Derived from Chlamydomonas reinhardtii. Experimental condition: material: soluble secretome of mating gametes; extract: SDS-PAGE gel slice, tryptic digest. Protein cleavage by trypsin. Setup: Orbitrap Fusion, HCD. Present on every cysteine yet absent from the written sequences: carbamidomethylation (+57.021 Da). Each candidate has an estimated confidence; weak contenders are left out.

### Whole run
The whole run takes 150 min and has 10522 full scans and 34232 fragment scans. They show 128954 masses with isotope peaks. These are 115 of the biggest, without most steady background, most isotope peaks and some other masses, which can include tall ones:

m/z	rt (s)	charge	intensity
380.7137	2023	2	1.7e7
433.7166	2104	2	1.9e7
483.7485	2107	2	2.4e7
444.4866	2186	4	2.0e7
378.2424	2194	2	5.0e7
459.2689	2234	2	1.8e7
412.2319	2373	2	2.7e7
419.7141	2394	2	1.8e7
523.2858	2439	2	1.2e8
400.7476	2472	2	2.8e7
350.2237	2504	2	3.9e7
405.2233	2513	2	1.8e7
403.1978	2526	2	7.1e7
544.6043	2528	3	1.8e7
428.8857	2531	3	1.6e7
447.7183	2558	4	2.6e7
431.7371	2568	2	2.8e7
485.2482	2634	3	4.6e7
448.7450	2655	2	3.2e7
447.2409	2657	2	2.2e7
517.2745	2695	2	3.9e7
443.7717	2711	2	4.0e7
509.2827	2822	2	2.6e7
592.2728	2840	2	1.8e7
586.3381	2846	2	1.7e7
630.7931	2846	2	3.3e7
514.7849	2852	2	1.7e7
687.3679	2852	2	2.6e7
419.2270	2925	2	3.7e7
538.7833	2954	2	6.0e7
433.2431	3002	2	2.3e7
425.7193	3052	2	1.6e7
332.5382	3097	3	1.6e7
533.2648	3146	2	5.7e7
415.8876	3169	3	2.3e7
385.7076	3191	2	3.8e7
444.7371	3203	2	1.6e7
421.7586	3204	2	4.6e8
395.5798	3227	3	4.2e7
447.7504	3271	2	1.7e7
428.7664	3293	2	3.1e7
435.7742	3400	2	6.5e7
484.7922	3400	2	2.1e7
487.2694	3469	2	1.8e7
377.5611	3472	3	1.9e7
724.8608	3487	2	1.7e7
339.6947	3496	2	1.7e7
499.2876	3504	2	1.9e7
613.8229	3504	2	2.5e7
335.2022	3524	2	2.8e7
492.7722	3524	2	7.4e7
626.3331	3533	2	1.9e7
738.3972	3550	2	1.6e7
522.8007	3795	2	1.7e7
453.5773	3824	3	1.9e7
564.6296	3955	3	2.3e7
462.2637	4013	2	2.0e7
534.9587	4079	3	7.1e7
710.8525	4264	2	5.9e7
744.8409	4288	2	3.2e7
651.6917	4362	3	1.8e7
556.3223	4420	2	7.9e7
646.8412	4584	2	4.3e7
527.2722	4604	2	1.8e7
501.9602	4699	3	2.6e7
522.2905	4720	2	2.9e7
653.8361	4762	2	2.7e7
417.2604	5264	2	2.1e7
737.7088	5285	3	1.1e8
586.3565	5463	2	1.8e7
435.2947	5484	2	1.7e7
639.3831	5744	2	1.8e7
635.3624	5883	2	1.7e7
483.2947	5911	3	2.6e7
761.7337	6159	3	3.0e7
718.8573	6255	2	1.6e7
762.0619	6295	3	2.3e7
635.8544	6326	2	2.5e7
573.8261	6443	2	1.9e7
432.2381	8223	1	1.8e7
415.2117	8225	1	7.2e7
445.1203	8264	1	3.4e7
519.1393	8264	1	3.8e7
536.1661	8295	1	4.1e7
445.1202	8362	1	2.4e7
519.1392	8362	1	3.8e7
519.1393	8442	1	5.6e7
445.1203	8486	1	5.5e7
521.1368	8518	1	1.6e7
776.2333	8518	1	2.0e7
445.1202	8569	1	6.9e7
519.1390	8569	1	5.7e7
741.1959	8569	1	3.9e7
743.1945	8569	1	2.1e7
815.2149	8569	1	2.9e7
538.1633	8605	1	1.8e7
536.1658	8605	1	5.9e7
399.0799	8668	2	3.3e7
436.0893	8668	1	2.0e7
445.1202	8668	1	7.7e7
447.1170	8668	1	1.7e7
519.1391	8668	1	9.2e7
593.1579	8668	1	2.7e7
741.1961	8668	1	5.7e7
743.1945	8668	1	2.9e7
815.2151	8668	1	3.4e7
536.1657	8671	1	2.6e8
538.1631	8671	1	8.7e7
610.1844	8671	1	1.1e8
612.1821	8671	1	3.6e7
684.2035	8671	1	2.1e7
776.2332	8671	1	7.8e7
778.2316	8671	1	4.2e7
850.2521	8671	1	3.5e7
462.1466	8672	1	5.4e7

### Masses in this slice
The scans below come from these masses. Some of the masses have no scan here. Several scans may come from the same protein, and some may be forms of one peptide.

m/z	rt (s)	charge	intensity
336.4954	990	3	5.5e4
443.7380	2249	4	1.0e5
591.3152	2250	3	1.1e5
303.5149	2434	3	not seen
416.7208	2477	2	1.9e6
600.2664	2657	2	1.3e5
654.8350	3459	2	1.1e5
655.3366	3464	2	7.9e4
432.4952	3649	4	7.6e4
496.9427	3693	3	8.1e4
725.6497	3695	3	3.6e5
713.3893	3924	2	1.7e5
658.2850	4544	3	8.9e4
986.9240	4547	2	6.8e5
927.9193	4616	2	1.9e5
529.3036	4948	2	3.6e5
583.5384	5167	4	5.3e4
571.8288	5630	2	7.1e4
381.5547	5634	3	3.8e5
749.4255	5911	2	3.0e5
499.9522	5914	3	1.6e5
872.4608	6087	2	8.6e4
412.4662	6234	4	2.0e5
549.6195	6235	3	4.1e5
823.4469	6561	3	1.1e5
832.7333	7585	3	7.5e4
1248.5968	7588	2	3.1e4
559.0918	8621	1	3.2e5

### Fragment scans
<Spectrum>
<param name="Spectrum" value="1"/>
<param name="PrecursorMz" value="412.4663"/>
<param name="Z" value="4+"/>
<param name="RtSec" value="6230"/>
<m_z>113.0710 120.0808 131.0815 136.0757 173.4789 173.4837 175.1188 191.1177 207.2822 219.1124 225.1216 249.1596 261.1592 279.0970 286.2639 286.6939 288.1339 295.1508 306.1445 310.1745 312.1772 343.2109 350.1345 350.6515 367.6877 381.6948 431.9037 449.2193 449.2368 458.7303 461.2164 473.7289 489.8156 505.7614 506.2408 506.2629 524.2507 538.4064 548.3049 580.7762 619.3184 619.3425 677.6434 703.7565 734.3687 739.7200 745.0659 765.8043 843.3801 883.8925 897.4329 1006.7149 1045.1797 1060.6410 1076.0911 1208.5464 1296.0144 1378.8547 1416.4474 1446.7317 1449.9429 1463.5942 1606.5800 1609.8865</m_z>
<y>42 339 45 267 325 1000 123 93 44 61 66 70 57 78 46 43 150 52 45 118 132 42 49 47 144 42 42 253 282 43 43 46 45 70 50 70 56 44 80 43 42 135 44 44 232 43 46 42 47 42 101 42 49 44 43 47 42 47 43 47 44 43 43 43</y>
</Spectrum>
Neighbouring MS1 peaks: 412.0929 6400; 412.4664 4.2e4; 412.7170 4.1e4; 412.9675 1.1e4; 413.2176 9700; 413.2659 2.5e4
Match: GTFAFIIYDAVHHR
Match probability: 0.99
Source protein: Uncharacterized protein (CHLRE_16g680700v5, A8J3W1)
Identified fragments:
mz,ion
120.0808,imm. F
131.0815,a2
136.0757,imm. Y
175.1188,y1
191.1177,int. FA-CO
219.1124,int. FA
225.1216,y3(2+)
261.1592,int. FI
279.0970,int. YD
288.1339,b3-H2O
295.1508,y2-NH3
306.1445,b3
310.1745,y5(2+)
312.1772,y2
350.1345,int. YDA
367.6877,y6(2+)
449.2193,y7(2+)
449.2368,y3
505.7614,y8(2+)
506.2408,b5-H2O
506.2629,y8(2+) M+1
524.2507,b5
548.3049,y4
619.3184,b6-H2O
619.3425,y5
734.3687,y6
897.4329,y7

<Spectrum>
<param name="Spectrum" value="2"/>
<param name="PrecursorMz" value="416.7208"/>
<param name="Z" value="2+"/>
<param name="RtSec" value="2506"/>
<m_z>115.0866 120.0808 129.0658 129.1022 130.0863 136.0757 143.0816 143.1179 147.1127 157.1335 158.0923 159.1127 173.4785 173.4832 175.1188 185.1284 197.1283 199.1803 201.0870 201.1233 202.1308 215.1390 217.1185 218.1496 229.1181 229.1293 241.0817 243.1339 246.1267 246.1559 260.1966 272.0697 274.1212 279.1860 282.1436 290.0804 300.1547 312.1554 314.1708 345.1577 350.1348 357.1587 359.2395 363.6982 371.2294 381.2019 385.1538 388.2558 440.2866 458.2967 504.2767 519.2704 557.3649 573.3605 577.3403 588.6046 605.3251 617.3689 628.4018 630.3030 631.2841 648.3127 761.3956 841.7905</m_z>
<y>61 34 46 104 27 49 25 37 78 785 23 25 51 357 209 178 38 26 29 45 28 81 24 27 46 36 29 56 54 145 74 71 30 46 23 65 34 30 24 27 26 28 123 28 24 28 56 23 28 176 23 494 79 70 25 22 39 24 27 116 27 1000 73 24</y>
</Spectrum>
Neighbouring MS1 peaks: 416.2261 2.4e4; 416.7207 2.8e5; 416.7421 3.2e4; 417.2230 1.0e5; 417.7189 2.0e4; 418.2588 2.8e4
Match: ALECLAR
Match probability: 0.99
Source protein: Uncharacterized protein (CHLRE_16g680700v5, A8J3W1)
Identified fragments:
mz,ion
157.1335,a2
158.0923,y1-NH3
175.1188,y1
185.1284,b2
215.1390,int. LE-CO
229.1293,y2-NH3
243.1339,int. LE
246.1267,int. CL-CO
246.1559,y2
272.0697,int. EC-H2O
274.1212,int. CL
290.0804,int. EC
314.1708,b3
345.1577,int. CLA
359.2395,y3
381.2019,y6(2+)
519.2704,y4
630.3030,y5-H2O
631.2841,y5-NH3
648.3127,y5
761.3956,y6

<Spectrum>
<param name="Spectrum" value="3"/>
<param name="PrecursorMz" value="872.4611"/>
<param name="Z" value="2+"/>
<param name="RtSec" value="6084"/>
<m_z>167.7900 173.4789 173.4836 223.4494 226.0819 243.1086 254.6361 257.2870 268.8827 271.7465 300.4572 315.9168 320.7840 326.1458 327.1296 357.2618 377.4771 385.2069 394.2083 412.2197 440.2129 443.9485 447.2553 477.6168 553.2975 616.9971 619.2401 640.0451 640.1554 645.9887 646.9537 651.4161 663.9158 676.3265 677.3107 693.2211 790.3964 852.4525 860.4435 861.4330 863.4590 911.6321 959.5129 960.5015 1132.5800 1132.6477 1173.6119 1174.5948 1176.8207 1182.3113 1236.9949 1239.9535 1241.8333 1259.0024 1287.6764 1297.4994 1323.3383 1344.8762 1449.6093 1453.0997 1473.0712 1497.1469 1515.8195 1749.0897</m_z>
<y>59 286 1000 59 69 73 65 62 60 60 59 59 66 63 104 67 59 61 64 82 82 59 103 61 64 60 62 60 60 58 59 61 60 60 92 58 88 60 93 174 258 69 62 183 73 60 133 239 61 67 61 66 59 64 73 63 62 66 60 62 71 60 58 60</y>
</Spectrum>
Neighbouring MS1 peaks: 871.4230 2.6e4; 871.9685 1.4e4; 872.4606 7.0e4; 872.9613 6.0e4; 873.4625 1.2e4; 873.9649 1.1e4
Match: QSELLAAAVAAECVRR
Match probability: 0.90
Source protein: RAP domain-containing protein (CHLRE_19g750747v5, A0A2K3CNE6)
Identified fragments:
mz,ion
327.1296,b3-H2O
440.2129,b4-H2O
553.2975,b5-H2O
790.3964,y6
861.4330,y7
863.4590,precursor-H2O(2+)
960.5015,y8
1173.6119,y11
Looks chimeric with: QNTLLDVVAINDSGGVK [z=2] - b2 243.1086, y5 447.2553, y7 676.3265, y9 860.4435, y10 959.5129

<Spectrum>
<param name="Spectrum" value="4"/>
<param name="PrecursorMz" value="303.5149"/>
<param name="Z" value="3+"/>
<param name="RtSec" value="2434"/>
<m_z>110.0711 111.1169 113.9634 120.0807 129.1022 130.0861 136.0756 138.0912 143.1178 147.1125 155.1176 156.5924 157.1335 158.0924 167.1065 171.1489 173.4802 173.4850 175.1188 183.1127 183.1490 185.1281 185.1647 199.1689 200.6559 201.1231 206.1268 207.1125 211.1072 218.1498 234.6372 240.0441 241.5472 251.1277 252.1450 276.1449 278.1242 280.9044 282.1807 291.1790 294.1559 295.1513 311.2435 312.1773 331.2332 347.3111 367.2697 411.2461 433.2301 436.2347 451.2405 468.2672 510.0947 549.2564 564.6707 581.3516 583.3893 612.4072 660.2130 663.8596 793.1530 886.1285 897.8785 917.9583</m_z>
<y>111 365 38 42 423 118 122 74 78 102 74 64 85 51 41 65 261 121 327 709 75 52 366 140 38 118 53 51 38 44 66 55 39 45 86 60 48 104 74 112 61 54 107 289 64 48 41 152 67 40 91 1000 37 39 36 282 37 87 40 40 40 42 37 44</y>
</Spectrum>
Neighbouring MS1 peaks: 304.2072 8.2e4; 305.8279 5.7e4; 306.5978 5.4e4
Match: EVVLGVHR
Match probability: 0.99
Source protein: Glutathione synthetase (CHLRE_17g708800v5, A0A2K3CPI0)
Identified fragments:
mz,ion
110.0711,imm. H
156.5924,y2(2+)
158.0924,y1-NH3
175.1188,y1
201.1231,a2
206.1268,y3(2+)
211.1072,b2-H2O
234.6372,y4(2+)
291.1790,y5(2+)
294.1559,int. GVH
295.1513,y2-NH3
312.1773,y2
411.2461,y3
451.2405,y4-NH3
468.2672,y4
581.3516,y5

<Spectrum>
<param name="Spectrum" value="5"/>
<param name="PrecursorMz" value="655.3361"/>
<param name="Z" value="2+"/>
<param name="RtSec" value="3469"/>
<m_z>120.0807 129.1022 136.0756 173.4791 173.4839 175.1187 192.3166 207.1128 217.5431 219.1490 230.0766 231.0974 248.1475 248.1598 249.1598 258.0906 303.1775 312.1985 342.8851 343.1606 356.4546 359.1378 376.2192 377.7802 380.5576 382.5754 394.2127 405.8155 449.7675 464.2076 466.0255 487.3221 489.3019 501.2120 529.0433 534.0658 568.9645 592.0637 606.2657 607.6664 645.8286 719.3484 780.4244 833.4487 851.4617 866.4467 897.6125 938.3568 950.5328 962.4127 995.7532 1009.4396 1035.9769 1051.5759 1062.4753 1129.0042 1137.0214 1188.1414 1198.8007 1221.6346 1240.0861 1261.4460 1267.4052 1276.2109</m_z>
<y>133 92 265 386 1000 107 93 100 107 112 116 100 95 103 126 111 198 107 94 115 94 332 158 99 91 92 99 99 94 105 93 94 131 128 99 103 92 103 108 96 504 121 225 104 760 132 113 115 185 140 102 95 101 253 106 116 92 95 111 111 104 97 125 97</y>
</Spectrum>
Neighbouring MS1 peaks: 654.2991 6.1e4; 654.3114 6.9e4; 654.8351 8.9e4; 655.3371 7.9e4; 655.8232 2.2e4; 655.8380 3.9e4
Match: CPTVAYQLAGTK isolated at M+1
Match probability: 0.99
Source protein: Glutathione synthetase (CHLRE_17g708800v5, A0A2K3CPI0)
Identified fragments:
mz,ion
129.1022,y1-H2O
136.0756,imm. Y
248.1598,y2
258.0906,b2
359.1378,b3
376.2192,y4
489.3019,y5
645.8286,precursor-H2O(2+)
780.4244,y7
833.4487,y8-H2O
851.4617,y8
950.5328,y9
1051.5759,y10

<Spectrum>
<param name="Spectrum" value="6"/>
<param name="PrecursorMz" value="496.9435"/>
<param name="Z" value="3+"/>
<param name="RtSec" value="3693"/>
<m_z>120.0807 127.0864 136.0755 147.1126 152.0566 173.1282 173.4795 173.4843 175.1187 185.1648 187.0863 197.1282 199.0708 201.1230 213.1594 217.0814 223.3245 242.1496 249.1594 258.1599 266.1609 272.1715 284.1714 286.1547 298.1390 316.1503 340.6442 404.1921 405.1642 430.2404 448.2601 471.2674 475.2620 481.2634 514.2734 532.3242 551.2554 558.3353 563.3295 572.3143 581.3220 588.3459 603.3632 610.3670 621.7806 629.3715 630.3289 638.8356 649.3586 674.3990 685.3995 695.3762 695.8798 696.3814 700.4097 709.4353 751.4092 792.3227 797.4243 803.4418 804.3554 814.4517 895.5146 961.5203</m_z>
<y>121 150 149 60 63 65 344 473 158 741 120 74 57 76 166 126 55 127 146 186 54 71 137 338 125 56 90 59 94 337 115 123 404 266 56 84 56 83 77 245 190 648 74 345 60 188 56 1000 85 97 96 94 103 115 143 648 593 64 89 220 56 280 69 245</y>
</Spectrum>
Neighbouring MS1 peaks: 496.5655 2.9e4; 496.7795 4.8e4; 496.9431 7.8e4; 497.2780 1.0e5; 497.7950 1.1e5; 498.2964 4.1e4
Match: VIDTVFNAAKPASR
Match probability: 0.99
Source protein: Uncharacterized protein (CHLRE_16g680700v5, A8J3W1)
Identified fragments:
mz,ion
120.0807,imm. F
175.1187,y1
185.1648,a2
213.1594,b2
298.1390,int. DTV-H2O
316.1503,int. DTV
404.1921,int. FNAA
430.2404,y4
481.2634,y9(2+)
558.3353,y5
572.3143,y11-H2O(2+)
581.3220,y11(2+)
629.3715,y6
638.8356,y12(2+)
695.3762,y13(2+)
695.8798,y13(2+) M+1
696.3814,y13(2+) M+2
700.4097,y7
797.4243,y8-NH3
814.4517,y8
961.5203,y9
Looks chimeric with: RVIYAAELTAQPR [z=3] - y2 272.1715, y4 471.2674, b4 532.3242, b5 603.3632, b6 674.3990, y6 685.3995, b7 803.4418

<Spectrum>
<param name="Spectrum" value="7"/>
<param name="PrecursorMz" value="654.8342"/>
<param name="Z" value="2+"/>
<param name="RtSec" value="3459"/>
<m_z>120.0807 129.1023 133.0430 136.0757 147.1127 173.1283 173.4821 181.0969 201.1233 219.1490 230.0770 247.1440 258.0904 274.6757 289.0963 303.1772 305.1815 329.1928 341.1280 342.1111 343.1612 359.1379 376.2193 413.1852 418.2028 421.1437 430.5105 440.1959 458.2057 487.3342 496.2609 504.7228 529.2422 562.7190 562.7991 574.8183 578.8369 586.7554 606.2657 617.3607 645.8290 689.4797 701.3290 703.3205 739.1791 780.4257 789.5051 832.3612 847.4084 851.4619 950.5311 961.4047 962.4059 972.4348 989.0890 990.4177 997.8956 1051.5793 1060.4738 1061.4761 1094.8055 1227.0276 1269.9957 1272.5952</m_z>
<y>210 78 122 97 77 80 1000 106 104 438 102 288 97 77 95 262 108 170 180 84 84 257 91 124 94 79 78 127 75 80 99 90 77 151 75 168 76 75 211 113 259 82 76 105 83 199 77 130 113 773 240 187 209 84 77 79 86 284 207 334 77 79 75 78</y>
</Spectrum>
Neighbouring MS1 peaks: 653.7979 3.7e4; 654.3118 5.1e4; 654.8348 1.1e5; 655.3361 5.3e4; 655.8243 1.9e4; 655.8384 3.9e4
Match: CPTVAYQLAGTK
Match probability: 0.99
Source protein: Glutathione synthetase (CHLRE_17g708800v5, A0A2K3CPI0)
Identified fragments:
mz,ion
129.1023,y1-H2O
133.0430,a1
136.0757,imm. Y
147.1127,y1
258.0904,b2
305.1815,y3
341.1280,b3-H2O
359.1379,b3
376.2193,y4
440.1959,b4-H2O
458.2057,b4
529.2422,b5
574.8183,y11(2+)
617.3607,y6
645.8290,precursor-H2O(2+)
780.4257,y7
851.4619,y8
950.5311,y9
1051.5793,y10
Looks chimeric with: VFVEEENMPGR [z=2] - b2 247.1440, y3 329.1928, y6 703.3205, y7 832.3612, y8 961.4047, y9 1060.4738

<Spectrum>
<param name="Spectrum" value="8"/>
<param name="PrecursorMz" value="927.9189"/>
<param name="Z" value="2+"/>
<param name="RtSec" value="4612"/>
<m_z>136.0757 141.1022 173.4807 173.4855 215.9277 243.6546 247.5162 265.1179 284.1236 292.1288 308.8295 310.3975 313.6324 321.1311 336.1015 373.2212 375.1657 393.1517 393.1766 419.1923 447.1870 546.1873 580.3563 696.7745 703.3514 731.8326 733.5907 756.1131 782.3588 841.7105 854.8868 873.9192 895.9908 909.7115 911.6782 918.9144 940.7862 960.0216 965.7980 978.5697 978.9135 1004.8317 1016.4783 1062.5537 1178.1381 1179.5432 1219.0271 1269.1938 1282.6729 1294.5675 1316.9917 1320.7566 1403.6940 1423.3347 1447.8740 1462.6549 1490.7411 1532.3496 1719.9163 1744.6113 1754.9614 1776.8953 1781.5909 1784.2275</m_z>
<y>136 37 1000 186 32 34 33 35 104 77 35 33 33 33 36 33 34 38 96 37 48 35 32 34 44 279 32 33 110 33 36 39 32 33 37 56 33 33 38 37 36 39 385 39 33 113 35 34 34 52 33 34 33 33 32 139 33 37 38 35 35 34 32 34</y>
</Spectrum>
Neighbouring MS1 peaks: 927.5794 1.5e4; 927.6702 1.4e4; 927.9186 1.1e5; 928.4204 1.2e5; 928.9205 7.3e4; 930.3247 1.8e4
Match: AGYTPADYPSEAEWAAR
Match probability: 0.90
Source protein: Glutathione synthetase (CHLRE_17g708800v5, A0A2K3CPI0)
Identified fragments:
mz,ion
136.0757,imm. Y
284.1236,int. PAD
292.1288,b3
375.1657,b4-H2O
393.1766,b4
419.1923,int. GYTP
447.1870,int. PADY
703.3514,y6
731.8326,y13(2+)
782.3588,y14(2+)
854.8868,y15-H2O(2+)
918.9144,precursor-H2O(2+)
1016.4783,y9
1179.5432,y10
1294.5675,y11
1462.6549,y13

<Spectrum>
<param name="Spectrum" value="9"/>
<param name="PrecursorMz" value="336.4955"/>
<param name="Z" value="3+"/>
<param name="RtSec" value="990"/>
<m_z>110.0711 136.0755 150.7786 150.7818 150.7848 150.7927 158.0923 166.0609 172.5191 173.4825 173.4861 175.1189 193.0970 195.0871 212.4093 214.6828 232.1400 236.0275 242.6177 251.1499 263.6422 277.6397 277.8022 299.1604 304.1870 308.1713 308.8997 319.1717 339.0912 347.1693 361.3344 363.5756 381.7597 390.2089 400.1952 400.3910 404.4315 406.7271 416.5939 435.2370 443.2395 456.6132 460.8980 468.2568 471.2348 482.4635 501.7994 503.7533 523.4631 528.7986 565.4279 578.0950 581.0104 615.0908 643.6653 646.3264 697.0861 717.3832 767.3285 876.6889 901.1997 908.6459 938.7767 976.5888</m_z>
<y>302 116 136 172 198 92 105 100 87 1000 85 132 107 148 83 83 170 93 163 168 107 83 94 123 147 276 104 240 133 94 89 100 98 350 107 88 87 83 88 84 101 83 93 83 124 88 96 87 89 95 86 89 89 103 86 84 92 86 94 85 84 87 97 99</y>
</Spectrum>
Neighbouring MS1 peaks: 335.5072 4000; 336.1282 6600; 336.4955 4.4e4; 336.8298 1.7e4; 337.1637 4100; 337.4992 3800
Match: LHGYM(+15.99)ASGR
Match probability: 0.99
Source protein: Glutathione synthetase (CHLRE_17g708800v5, A0A2K3CPI0)
Identified fragments:
mz,ion
110.0711,imm. H
136.0755,imm. Y
158.0923,y1-NH3
175.1189,y1
232.1400,y2
251.1499,b2
308.1713,b3
319.1717,y3
390.2089,y4
443.2395,a4
471.2348,b4

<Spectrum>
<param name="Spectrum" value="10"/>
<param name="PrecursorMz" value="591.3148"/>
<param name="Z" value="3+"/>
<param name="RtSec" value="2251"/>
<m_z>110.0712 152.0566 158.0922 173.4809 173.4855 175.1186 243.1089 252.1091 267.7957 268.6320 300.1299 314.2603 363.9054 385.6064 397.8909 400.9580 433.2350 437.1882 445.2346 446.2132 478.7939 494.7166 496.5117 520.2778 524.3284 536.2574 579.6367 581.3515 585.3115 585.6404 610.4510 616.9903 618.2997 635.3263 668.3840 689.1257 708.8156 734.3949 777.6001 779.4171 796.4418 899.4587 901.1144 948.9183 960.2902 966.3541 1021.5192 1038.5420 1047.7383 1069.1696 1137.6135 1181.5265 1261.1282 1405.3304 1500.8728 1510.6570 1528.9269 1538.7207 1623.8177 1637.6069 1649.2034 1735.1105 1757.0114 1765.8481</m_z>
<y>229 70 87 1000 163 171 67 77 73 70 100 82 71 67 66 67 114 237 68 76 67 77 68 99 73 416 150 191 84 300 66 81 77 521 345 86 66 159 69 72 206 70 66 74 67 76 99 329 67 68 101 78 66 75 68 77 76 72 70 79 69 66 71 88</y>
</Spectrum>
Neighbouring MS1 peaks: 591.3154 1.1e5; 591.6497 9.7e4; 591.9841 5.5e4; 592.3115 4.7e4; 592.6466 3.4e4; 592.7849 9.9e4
Match: HNNAVVVNQQSGHLVR
Match probability: 0.99
Source protein: Glutathione synthetase (CHLRE_17g708800v5, A0A2K3CPI0)
Identified fragments:
mz,ion
110.0712,imm. H
158.0922,y1-NH3
175.1186,y1
243.1089,int. NQ
252.1091,b2
268.6320,b5(2+)
300.1299,int. NNA
437.1882,b4
524.3284,y4
536.2574,b5
581.3515,y5
585.3115,precursor-H2O(3+)
585.6404,precursor-NH3(3+)
618.2997,b6-NH3
635.3263,b6
668.3840,y6
734.3949,b7
779.4171,y7-NH3
796.4418,y7
1021.5192,y9-NH3
1038.5420,y9
1137.6135,y10

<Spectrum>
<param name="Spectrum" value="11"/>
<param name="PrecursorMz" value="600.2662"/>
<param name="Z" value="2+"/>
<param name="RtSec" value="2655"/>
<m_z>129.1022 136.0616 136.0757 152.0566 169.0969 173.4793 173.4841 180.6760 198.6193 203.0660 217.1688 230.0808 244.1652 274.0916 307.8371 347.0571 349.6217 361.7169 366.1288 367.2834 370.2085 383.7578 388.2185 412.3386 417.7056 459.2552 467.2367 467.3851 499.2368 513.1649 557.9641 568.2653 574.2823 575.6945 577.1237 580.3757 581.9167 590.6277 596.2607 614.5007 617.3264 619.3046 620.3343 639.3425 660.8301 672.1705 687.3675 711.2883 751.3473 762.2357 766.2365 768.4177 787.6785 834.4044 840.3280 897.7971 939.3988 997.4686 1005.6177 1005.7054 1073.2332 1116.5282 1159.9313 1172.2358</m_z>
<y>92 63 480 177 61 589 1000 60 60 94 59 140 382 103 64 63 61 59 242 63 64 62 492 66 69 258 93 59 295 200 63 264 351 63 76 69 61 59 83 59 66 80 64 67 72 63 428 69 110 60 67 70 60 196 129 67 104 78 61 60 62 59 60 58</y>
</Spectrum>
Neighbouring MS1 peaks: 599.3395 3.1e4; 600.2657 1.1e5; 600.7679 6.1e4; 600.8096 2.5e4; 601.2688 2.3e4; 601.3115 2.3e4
Match: SDYM(+15.99)LDAPSGK
Match probability: 0.99
Source protein: Glutathione synthetase (CHLRE_17g708800v5, A0A2K3CPI0)
Identified fragments:
mz,ion
129.1022,y1-H2O
136.0757,imm. Y
203.0660,b2
366.1288,b3
370.2085,y4-H2O
388.2185,y4
417.7056,y8(2+)
459.2552,y5
467.2367,y9-CH4SO(2+)
499.2368,y9(2+)
513.1649,b4
568.2653,precursor-CH4SO(2+)
574.2823,y6
687.3675,y7
834.4044,y8
997.4686,y9

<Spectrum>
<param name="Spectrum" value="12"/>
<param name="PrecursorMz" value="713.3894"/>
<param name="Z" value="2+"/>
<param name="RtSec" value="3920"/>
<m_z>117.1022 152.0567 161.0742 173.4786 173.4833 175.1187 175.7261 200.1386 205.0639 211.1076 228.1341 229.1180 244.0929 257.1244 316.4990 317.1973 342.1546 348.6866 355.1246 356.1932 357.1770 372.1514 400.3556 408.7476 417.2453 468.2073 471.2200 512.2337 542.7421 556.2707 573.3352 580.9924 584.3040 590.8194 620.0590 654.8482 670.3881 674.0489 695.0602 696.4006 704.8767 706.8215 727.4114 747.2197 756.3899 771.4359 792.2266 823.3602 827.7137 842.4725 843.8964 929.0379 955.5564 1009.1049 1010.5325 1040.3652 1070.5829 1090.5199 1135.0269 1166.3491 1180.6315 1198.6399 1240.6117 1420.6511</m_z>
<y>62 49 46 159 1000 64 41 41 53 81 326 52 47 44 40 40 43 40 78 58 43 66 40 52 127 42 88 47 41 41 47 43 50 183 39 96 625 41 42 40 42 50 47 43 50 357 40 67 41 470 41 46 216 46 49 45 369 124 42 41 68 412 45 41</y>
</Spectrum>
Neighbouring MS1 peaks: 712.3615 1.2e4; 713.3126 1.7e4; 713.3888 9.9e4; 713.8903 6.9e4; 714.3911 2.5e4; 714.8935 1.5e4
Match: VQQDLATPGVLER
Match probability: 0.99
Source protein: Glutathione synthetase (CHLRE_17g708800v5, A0A2K3CPI0)
Identified fragments:
mz,ion
175.1187,y1
200.1386,a2
211.1076,b2-NH3
228.1341,b2
229.1180,int. DL
244.0929,int. QD
257.1244,int. QQ
356.1932,b3
357.1770,int. QDL
372.1514,int. QQD
417.2453,y3
471.2200,b4
573.3352,y5
584.3040,b5
590.8194,y11-H2O(2+)
654.8482,y12-H2O(2+)
670.3881,y6
704.8767,precursor-NH3(2+)
756.3899,b7
771.4359,y7
842.4725,y8
955.5564,y9
1070.5829,y10
1180.6315,y11-H2O
1198.6399,y11

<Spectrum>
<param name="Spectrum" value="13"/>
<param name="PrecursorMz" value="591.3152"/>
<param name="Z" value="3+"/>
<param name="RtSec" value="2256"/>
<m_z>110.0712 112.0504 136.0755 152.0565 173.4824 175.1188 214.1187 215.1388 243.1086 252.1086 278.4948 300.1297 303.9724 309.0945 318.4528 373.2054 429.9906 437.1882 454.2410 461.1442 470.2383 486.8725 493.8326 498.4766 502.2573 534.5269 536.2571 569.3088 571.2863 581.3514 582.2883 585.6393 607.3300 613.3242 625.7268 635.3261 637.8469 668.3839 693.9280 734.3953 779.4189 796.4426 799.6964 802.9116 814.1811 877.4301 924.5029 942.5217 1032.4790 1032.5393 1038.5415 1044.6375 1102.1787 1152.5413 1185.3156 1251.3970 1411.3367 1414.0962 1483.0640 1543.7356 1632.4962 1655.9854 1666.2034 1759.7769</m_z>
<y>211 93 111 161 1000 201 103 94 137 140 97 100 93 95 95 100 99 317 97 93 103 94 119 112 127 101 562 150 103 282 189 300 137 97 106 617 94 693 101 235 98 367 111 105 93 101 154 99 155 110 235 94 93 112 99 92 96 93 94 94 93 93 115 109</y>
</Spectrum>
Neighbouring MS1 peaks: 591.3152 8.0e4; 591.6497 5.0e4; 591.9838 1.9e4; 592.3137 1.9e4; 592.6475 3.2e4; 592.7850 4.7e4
The same precursor as scan 10 and at about the same time. Shared peaks include that scan's b5, b6, b7, y1, y5, y6, y7 and y9.
Match: HNNAVVVNQQSGHLVR
Match probability: 0.99
Source protein: Glutathione synthetase (CHLRE_17g708800v5, A0A2K3CPI0)
Identified fragments:
mz,ion
110.0712,imm. H
175.1188,y1
214.1187,int. VN
243.1086,int. NQ
252.1086,b2
300.1297,int. NNA
437.1882,b4
454.2410,y8-NH3(2+)
470.2383,int. VNQQ
536.2571,b5
569.3088,y10(2+)
581.3514,y5
585.6393,precursor-NH3(3+)
607.3300,a6
635.3261,b6
668.3839,y6
734.3953,b7
779.4189,y7-NH3
796.4426,y7
924.5029,y8
1038.5415,y9

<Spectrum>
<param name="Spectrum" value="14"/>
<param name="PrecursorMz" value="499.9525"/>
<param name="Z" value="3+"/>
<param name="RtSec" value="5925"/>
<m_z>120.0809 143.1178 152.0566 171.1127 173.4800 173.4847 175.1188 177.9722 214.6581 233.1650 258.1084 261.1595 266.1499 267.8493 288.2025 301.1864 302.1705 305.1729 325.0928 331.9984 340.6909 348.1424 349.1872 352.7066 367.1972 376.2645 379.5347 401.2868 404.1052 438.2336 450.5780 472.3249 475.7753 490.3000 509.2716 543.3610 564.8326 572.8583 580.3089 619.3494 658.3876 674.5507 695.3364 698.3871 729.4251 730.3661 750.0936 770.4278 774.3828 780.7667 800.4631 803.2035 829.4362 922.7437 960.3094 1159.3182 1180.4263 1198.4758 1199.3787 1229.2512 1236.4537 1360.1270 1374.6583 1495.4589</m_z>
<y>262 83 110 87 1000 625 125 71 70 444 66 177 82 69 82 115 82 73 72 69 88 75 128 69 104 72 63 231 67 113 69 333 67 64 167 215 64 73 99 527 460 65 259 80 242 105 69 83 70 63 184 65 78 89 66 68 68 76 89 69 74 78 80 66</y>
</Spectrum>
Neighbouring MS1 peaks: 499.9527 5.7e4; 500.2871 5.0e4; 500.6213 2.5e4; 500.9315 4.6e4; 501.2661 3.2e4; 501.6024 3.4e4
Match: FLPPATAAADAALLR
Match probability: 0.99
Source protein: Glutathione synthetase (CHLRE_17g708800v5, A0A2K3CPI0)
Identified fragments:
mz,ion
120.0809,imm. F
175.1188,y1
233.1650,a2
258.1084,int. AAD
261.1595,b2
266.1499,int. PPA
288.2025,y2
367.1972,int. PPAT
401.2868,y3
438.2336,int. PPATA
472.3249,y4
509.2716,int. PPATAA
543.3610,y5
619.3494,y13(2+)
658.3876,y6
698.3871,b7
729.4251,y7
800.4631,y8

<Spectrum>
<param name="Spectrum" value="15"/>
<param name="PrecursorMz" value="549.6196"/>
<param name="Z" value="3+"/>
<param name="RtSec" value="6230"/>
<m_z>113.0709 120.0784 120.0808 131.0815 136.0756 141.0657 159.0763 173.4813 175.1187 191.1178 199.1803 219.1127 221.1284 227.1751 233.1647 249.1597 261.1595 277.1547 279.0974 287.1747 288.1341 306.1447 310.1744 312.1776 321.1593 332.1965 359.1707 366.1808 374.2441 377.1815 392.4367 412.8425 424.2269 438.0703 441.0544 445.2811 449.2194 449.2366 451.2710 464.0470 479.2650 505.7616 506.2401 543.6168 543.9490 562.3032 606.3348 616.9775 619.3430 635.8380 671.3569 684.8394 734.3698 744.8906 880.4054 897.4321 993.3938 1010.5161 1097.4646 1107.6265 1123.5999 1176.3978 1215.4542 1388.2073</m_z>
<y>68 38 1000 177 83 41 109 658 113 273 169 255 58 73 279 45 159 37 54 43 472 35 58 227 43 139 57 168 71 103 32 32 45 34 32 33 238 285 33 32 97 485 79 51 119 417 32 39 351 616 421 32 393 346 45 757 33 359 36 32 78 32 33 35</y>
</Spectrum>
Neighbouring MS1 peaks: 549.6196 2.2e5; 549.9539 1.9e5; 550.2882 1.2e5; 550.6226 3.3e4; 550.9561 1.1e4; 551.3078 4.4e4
Same neutral mass as scan 1, at another charge and at about the same time. Recurring here: scan 1's y2, y3, y5, y5(2+), y6, y7, y7(2+) and y8(2+).
Match: GTFAFIIYDAVHHR
Match probability: 0.99
Source protein: Uncharacterized protein (CHLRE_16g680700v5, A8J3W1)
Identified fragments:
mz,ion
120.0808,imm. F
131.0815,a2
136.0756,imm. Y
141.0657,b2-H2O
159.0763,b2
175.1187,y1
191.1178,int. FA-CO
199.1803,int. II-CO
219.1127,int. FA
227.1751,int. II
233.1647,int. FI-CO
249.1597,int. IY-CO
261.1595,int. FI
277.1547,int. IY
279.0974,int. YD
288.1341,b3-H2O
306.1447,b3
310.1744,y5(2+)
312.1776,y2
332.1965,int. AFI
359.1707,b4-H2O
366.1808,int. FAF
374.2441,int. FII
377.1815,b4
445.2811,int. AFII
449.2194,y7(2+)
449.2366,y3
479.2650,int. FAFI
505.7616,y8(2+)
506.2401,b5-H2O
543.6168,precursor-H2O(3+)
543.9490,precursor-NH3(3+)
562.3032,y9(2+)
619.3430,y5
635.8380,y10(2+)
671.3569,y11(2+)
734.3698,y6
744.8906,y12(2+)
880.4054,y7-NH3
897.4321,y7
1010.5161,y8
1123.5999,y9

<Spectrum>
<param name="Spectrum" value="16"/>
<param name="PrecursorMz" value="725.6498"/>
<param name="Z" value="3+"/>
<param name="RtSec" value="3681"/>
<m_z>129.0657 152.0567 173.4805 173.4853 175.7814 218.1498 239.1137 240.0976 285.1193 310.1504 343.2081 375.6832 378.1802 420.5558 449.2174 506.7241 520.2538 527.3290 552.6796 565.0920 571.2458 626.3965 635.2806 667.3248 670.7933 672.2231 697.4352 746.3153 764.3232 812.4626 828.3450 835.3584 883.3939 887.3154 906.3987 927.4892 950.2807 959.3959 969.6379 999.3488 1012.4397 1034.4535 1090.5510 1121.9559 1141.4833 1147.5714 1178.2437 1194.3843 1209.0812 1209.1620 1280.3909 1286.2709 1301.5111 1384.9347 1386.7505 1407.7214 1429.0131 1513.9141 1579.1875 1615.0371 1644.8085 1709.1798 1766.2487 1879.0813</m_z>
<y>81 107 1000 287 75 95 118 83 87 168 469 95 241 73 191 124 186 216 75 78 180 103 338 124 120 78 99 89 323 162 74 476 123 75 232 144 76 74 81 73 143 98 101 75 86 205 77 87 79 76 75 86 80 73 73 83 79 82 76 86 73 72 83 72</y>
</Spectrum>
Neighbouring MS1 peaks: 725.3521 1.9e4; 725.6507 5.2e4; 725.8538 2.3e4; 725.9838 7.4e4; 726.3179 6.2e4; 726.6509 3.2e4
Match: THAPM(+15.99)LTDEEQAAEDAACAK
Match probability: 0.99
Source protein: Uncharacterized protein (CHLRE_16g680700v5, A8J3W1)
Identified fragments:
mz,ion
218.1498,y2
239.1137,b2
310.1504,b3
375.6832,b7-H2O(2+)
378.1802,y3
449.2174,y4
506.7241,b9(2+)
520.2538,y5
571.2458,b10(2+)
635.2806,y6
667.3248,b6
670.7933,b12(2+)
746.3153,y7-H2O
764.3232,y7
828.3450,b15(2+)
835.3584,y8
883.3939,b8
906.3987,y9
1012.4397,b9
1034.4535,y10
1141.4833,b10

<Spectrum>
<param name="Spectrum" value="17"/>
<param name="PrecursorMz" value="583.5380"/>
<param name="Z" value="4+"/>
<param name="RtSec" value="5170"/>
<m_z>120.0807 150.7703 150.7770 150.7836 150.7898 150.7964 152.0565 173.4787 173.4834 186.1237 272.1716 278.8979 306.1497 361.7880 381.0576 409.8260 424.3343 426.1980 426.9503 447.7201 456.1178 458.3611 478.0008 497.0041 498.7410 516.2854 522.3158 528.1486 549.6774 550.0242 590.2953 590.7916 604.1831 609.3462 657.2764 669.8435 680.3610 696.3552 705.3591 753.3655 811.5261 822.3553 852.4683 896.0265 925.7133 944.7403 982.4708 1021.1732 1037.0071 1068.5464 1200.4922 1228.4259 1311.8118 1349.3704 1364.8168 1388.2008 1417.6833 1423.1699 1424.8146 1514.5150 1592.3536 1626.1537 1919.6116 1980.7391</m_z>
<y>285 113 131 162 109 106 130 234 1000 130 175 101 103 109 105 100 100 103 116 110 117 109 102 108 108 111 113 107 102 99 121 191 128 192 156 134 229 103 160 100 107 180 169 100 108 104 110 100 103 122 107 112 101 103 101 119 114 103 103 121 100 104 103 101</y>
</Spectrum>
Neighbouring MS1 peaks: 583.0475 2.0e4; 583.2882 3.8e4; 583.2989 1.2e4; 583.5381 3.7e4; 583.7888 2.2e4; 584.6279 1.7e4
Match: YHSWTFVNVQDTGSVSHLPR isolated at M+1
Match probability: 0.90
Source protein: Uncharacterized protein (CHLRE_09g387949v5, A8J135)
Identified fragments:
mz,ion
120.0807,imm. F
272.1716,y2
522.3158,y4
590.2953,y11-NH3(2+)
590.7916,y11-NH3(2+) M+1
609.3462,y5
657.2764,b5-H2O
696.3552,y13-H2O(2+)
705.3591,y13(2+)
822.3553,b6
852.4683,y8
1068.5464,y10

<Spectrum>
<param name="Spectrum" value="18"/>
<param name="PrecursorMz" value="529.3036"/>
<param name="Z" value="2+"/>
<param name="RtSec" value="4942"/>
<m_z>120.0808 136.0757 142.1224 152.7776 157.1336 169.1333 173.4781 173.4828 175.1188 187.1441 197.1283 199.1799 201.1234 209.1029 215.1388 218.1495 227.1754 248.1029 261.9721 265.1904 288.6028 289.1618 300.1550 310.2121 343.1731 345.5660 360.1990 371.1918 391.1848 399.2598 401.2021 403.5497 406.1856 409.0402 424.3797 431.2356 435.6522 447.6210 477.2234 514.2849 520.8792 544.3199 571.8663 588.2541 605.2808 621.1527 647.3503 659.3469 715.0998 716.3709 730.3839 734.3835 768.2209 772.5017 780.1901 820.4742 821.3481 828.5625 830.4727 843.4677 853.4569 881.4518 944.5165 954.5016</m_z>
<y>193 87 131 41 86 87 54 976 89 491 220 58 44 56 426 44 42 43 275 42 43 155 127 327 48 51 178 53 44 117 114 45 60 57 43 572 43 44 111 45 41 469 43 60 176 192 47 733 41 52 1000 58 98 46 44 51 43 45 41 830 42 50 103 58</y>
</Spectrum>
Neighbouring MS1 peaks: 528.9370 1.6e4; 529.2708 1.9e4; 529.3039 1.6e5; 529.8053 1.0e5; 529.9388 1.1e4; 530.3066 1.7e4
Match: LTLADIAAGGR
Match probability: 0.99
Source protein: Glutathione synthetase (CHLRE_17g708800v5, A0A2K3CPI0)
Identified fragments:
mz,ion
175.1188,y1
187.1441,a2
197.1283,b2-H2O
215.1388,b2
289.1618,y3
300.1550,int. LAD
310.2121,b3-H2O
343.1731,y4-NH3
360.1990,y4
371.1918,int. ADIA
399.2598,b4
401.2021,int. TLAD
431.2356,y5
514.2849,b5
544.3199,y6
659.3469,y7
730.3839,y8
843.4677,y9
944.5165,y10

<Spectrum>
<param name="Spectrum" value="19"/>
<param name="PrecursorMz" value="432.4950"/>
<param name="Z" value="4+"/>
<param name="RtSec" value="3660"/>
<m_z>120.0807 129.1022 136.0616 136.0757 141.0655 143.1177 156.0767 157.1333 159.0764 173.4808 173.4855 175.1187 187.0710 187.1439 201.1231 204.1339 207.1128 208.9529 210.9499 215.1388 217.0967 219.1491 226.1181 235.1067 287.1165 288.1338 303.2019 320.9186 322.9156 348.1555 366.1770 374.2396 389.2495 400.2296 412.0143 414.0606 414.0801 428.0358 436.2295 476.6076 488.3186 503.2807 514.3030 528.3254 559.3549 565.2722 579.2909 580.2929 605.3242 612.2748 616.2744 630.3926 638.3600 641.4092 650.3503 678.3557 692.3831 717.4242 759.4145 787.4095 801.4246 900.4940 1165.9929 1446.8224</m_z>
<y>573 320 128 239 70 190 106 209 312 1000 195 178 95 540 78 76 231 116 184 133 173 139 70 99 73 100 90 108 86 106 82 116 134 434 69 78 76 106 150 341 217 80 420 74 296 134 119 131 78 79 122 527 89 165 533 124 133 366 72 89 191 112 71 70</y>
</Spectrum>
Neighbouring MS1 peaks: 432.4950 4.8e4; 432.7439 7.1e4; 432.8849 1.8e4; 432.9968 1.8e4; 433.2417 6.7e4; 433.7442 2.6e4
Match: DAIARPEAYVLKPQR
Match probability: 0.90
Source protein: Glutathione synthetase (CHLRE_17g708800v5, A0A2K3CPI0)
Identified fragments:
mz,ion
136.0757,imm. Y
159.0764,a2
175.1187,y1
187.0710,b2
400.2296,y3
476.6076,y12(3+)
514.3030,y13(3+)
528.3254,y4
641.4092,y5
Looks chimeric with: TIFEAVGK [z=2] - y2 204.1339, b2 215.1388, y3 303.2019, y4 374.2396, y5 503.2807, y6 650.3503

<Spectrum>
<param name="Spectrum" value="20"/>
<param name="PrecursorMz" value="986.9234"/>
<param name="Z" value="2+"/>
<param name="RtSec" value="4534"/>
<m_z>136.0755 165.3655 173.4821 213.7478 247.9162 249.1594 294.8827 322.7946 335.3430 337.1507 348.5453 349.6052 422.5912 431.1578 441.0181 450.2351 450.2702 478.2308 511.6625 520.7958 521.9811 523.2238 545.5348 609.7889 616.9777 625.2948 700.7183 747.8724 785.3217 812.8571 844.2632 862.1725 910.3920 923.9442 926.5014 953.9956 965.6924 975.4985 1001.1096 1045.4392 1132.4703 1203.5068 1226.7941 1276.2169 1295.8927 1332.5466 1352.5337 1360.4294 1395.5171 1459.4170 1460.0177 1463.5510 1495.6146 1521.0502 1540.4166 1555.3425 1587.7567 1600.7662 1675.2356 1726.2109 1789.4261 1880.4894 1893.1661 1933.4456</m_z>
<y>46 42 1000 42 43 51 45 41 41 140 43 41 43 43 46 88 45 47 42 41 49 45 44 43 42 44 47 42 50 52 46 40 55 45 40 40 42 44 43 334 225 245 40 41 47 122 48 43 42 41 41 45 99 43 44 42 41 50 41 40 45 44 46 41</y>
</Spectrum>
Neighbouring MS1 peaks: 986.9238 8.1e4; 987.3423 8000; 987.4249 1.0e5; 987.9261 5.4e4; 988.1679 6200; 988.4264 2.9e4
Match: GSGYLYEASPYCSYAER
Match probability: 0.90
Source protein: Uncharacterized protein (CHLRE_16g680700v5, A8J3W1)
Identified fragments:
mz,ion
136.0755,imm. Y
450.2351,a5
478.2308,b5
523.2238,y8(2+)
625.2948,y5
785.3217,y6
910.3920,b9-H2O
1045.4392,y8
1132.4703,y9
1203.5068,y10
1332.5466,y11
1495.6146,y12

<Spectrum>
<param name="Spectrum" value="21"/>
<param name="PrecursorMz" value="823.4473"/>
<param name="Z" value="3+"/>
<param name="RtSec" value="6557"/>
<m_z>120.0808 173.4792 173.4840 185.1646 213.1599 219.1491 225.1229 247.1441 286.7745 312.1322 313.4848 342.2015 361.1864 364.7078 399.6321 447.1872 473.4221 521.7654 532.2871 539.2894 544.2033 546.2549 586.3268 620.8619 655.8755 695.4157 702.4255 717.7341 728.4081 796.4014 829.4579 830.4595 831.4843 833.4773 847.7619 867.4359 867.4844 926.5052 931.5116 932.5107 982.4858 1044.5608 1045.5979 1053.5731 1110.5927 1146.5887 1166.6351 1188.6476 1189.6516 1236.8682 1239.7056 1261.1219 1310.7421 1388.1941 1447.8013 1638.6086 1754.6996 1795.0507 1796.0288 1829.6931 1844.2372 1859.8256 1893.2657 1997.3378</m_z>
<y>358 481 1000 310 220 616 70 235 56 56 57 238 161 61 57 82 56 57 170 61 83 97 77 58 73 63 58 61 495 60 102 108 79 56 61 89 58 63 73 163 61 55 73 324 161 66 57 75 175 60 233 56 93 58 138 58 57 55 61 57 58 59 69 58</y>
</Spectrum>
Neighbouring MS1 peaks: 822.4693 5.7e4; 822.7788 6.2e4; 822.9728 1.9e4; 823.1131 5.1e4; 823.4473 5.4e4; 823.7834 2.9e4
Match: FVNPDYAVIHAPLSLTPVPYPR isolated at M+2
Match probability: 0.90
Source protein: Glutathione synthetase (CHLRE_17g708800v5, A0A2K3CPI0)
Identified fragments:
mz,ion
120.0808,imm. F
219.1491,a2
247.1441,b2
361.1864,b3
364.7078,y6(2+)
447.1872,int. PDYA
532.2871,y4
546.2549,int. PDYAV
655.8755,y12(2+)
728.4081,y6
829.4579,y7
830.4595,y7 M+1
1044.5608,y19-H2O(2+)
1053.5731,y19(2+)
1110.5927,y20(2+)
1239.7056,y11
1310.7421,y12
1447.8013,y13

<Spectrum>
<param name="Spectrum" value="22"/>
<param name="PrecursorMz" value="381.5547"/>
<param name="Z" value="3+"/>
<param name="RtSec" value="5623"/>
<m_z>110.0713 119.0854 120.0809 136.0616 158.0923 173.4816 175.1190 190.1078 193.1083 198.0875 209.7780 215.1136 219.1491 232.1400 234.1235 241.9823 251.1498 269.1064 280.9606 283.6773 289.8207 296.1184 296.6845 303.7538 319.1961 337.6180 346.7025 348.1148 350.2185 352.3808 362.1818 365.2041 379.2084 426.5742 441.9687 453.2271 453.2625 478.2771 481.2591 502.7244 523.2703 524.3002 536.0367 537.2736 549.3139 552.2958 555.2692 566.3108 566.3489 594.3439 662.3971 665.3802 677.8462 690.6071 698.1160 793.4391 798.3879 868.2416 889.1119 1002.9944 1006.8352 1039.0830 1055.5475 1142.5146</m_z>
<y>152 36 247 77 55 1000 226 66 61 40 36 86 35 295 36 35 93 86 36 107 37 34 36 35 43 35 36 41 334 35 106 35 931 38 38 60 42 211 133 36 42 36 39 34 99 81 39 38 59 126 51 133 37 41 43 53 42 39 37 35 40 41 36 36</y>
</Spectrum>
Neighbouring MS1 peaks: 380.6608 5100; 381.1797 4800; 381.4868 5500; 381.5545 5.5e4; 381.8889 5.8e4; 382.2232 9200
Match: VLHMLAVFGR
Match probability: 0.99
Source protein: Uncharacterized protein (CHLRE_16g680700v5, A8J3W1)
Identified fragments:
mz,ion
110.0713,imm. H
120.0809,imm. F
158.0923,y1-NH3
175.1190,y1
190.1078,y3(2+)
215.1136,y2-NH3
232.1400,y2
251.1498,int. LH
269.1064,int. HM
350.2185,b3
362.1818,y3-NH3
379.2084,y3
453.2271,int. HMLA
453.2625,a4
478.2771,y4
481.2591,b4
549.3139,y5
566.3489,a5
594.3439,b5
662.3971,y6
665.3802,b6
793.4391,y7

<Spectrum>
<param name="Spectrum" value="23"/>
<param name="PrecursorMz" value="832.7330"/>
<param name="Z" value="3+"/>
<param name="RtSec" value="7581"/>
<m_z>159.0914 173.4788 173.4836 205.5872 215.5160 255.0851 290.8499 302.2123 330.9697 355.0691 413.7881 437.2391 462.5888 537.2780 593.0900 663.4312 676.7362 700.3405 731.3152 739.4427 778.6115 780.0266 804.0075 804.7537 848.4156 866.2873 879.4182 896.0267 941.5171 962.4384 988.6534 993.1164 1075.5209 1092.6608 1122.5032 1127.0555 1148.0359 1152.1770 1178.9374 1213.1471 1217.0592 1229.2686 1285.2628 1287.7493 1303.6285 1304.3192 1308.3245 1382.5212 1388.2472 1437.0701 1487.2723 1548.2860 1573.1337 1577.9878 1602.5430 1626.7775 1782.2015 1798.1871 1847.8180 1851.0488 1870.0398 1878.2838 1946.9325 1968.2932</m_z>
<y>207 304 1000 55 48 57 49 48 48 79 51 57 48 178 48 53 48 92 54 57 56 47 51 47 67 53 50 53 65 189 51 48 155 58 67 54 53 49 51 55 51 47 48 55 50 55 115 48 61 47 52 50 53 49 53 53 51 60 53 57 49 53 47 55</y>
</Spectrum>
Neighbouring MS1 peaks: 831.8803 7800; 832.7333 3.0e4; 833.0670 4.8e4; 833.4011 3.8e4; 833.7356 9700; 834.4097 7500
Match: NEPPLEANDAAWLLDFYGTFGR
Match probability: 0.90
Source protein: Uncharacterized protein (CHLRE_16g680700v5, A8J3W1)
Identified fragments:
mz,ion
159.0914,imm. W
537.2780,y5
700.3405,y6
962.4384,y8
1075.5209,y9
1122.5032,b11
1127.0555,y20(2+)

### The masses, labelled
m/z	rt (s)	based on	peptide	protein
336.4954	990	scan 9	LHGYM(+15.99)ASGR	Glutathione synthetase (A0A2K3CPI0)
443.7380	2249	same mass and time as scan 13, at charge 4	HNNAVVVNQQSGHLVR	Glutathione synthetase (A0A2K3CPI0)
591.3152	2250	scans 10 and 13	HNNAVVVNQQSGHLVR	Glutathione synthetase (A0A2K3CPI0)
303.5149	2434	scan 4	EVVLGVHR	Glutathione synthetase (A0A2K3CPI0)
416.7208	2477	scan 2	ALECLAR	Uncharacterized protein (A8J3W1)
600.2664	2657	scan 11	SDYM(+15.99)LDAPSGK	Glutathione synthetase (A0A2K3CPI0)
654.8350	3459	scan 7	CPTVAYQLAGTK	Glutathione synthetase (A0A2K3CPI0)
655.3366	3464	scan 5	CPTVAYQLAGTK isolated at M+1	Glutathione synthetase (A0A2K3CPI0)
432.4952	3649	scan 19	DAIARPEAYVLKPQR	Glutathione synthetase (A0A2K3CPI0)
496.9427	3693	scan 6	VIDTVFNAAKPASR	Uncharacterized protein (A8J3W1)
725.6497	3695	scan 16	THAPM(+15.99)LTDEEQAAEDAACAK	Uncharacterized protein (A8J3W1)
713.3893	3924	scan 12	VQQDLATPGVLER	Glutathione synthetase (A0A2K3CPI0)
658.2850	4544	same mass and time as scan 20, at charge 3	GSGYLYEASPYCSYAER	Uncharacterized protein (A8J3W1)
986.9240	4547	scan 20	GSGYLYEASPYCSYAER	Uncharacterized protein (A8J3W1)
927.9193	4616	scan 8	AGYTPADYPSEAEWAAR	Glutathione synthetase (A0A2K3CPI0)
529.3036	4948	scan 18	LTLADIAAGGR	Glutathione synthetase (A0A2K3CPI0)
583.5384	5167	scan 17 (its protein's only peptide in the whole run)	YHSWTFVNVQDTGSVSHLPR isolated at M+1	Uncharacterized protein (A8J135) (rests on one peptide)
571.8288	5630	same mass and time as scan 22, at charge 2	VLHMLAVFGR	Uncharacterized protein (A8J3W1)
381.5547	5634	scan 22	VLHMLAVFGR	Uncharacterized protein (A8J3W1)
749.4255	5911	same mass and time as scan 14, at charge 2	FLPPATAAADAALLR	Glutathione synthetase (A0A2K3CPI0)
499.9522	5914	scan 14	FLPPATAAADAALLR	Glutathione synthetase (A0A2K3CPI0)
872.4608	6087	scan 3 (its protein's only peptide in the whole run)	QSELLAAAVAAECVRR	RAP domain-containing protein (A0A2K3CNE6) (rests on one peptide)
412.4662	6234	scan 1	GTFAFIIYDAVHHR	Uncharacterized protein (A8J3W1)
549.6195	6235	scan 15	GTFAFIIYDAVHHR	Uncharacterized protein (A8J3W1)
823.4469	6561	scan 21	FVNPDYAVIHAPLSLTPVPYPR isolated at M+2	Glutathione synthetase (A0A2K3CPI0)
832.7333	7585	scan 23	NEPPLEANDAAWLLDFYGTFGR	Uncharacterized protein (A8J3W1)
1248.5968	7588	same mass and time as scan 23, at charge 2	NEPPLEANDAAWLLDFYGTFGR	Uncharacterized protein (A8J3W1)
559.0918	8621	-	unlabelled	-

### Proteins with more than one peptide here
- Scans 1, 2, 6, 15, 16, 20, 22 and 23: 7 peptides of Uncharacterized protein (CHLRE_16g680700v5, A8J3W1). These scans cover residues 2-11, 29-62, 70-86, 116-137, 147-153 and 156-169 of its 288 residues.
- Scans 4, 5, 7, 8, 9, 10, 11, 12, 13, 14, 18, 19 and 21: 11 peptides of Glutathione synthetase (CHLRE_17g708800v5, A0A2K3CPI0). These scans cover residues 44-65, 129-147, 170-178, 248-258, 281-297, 308-319, 321-348, 375-389 and 454-469 of its 494 residues.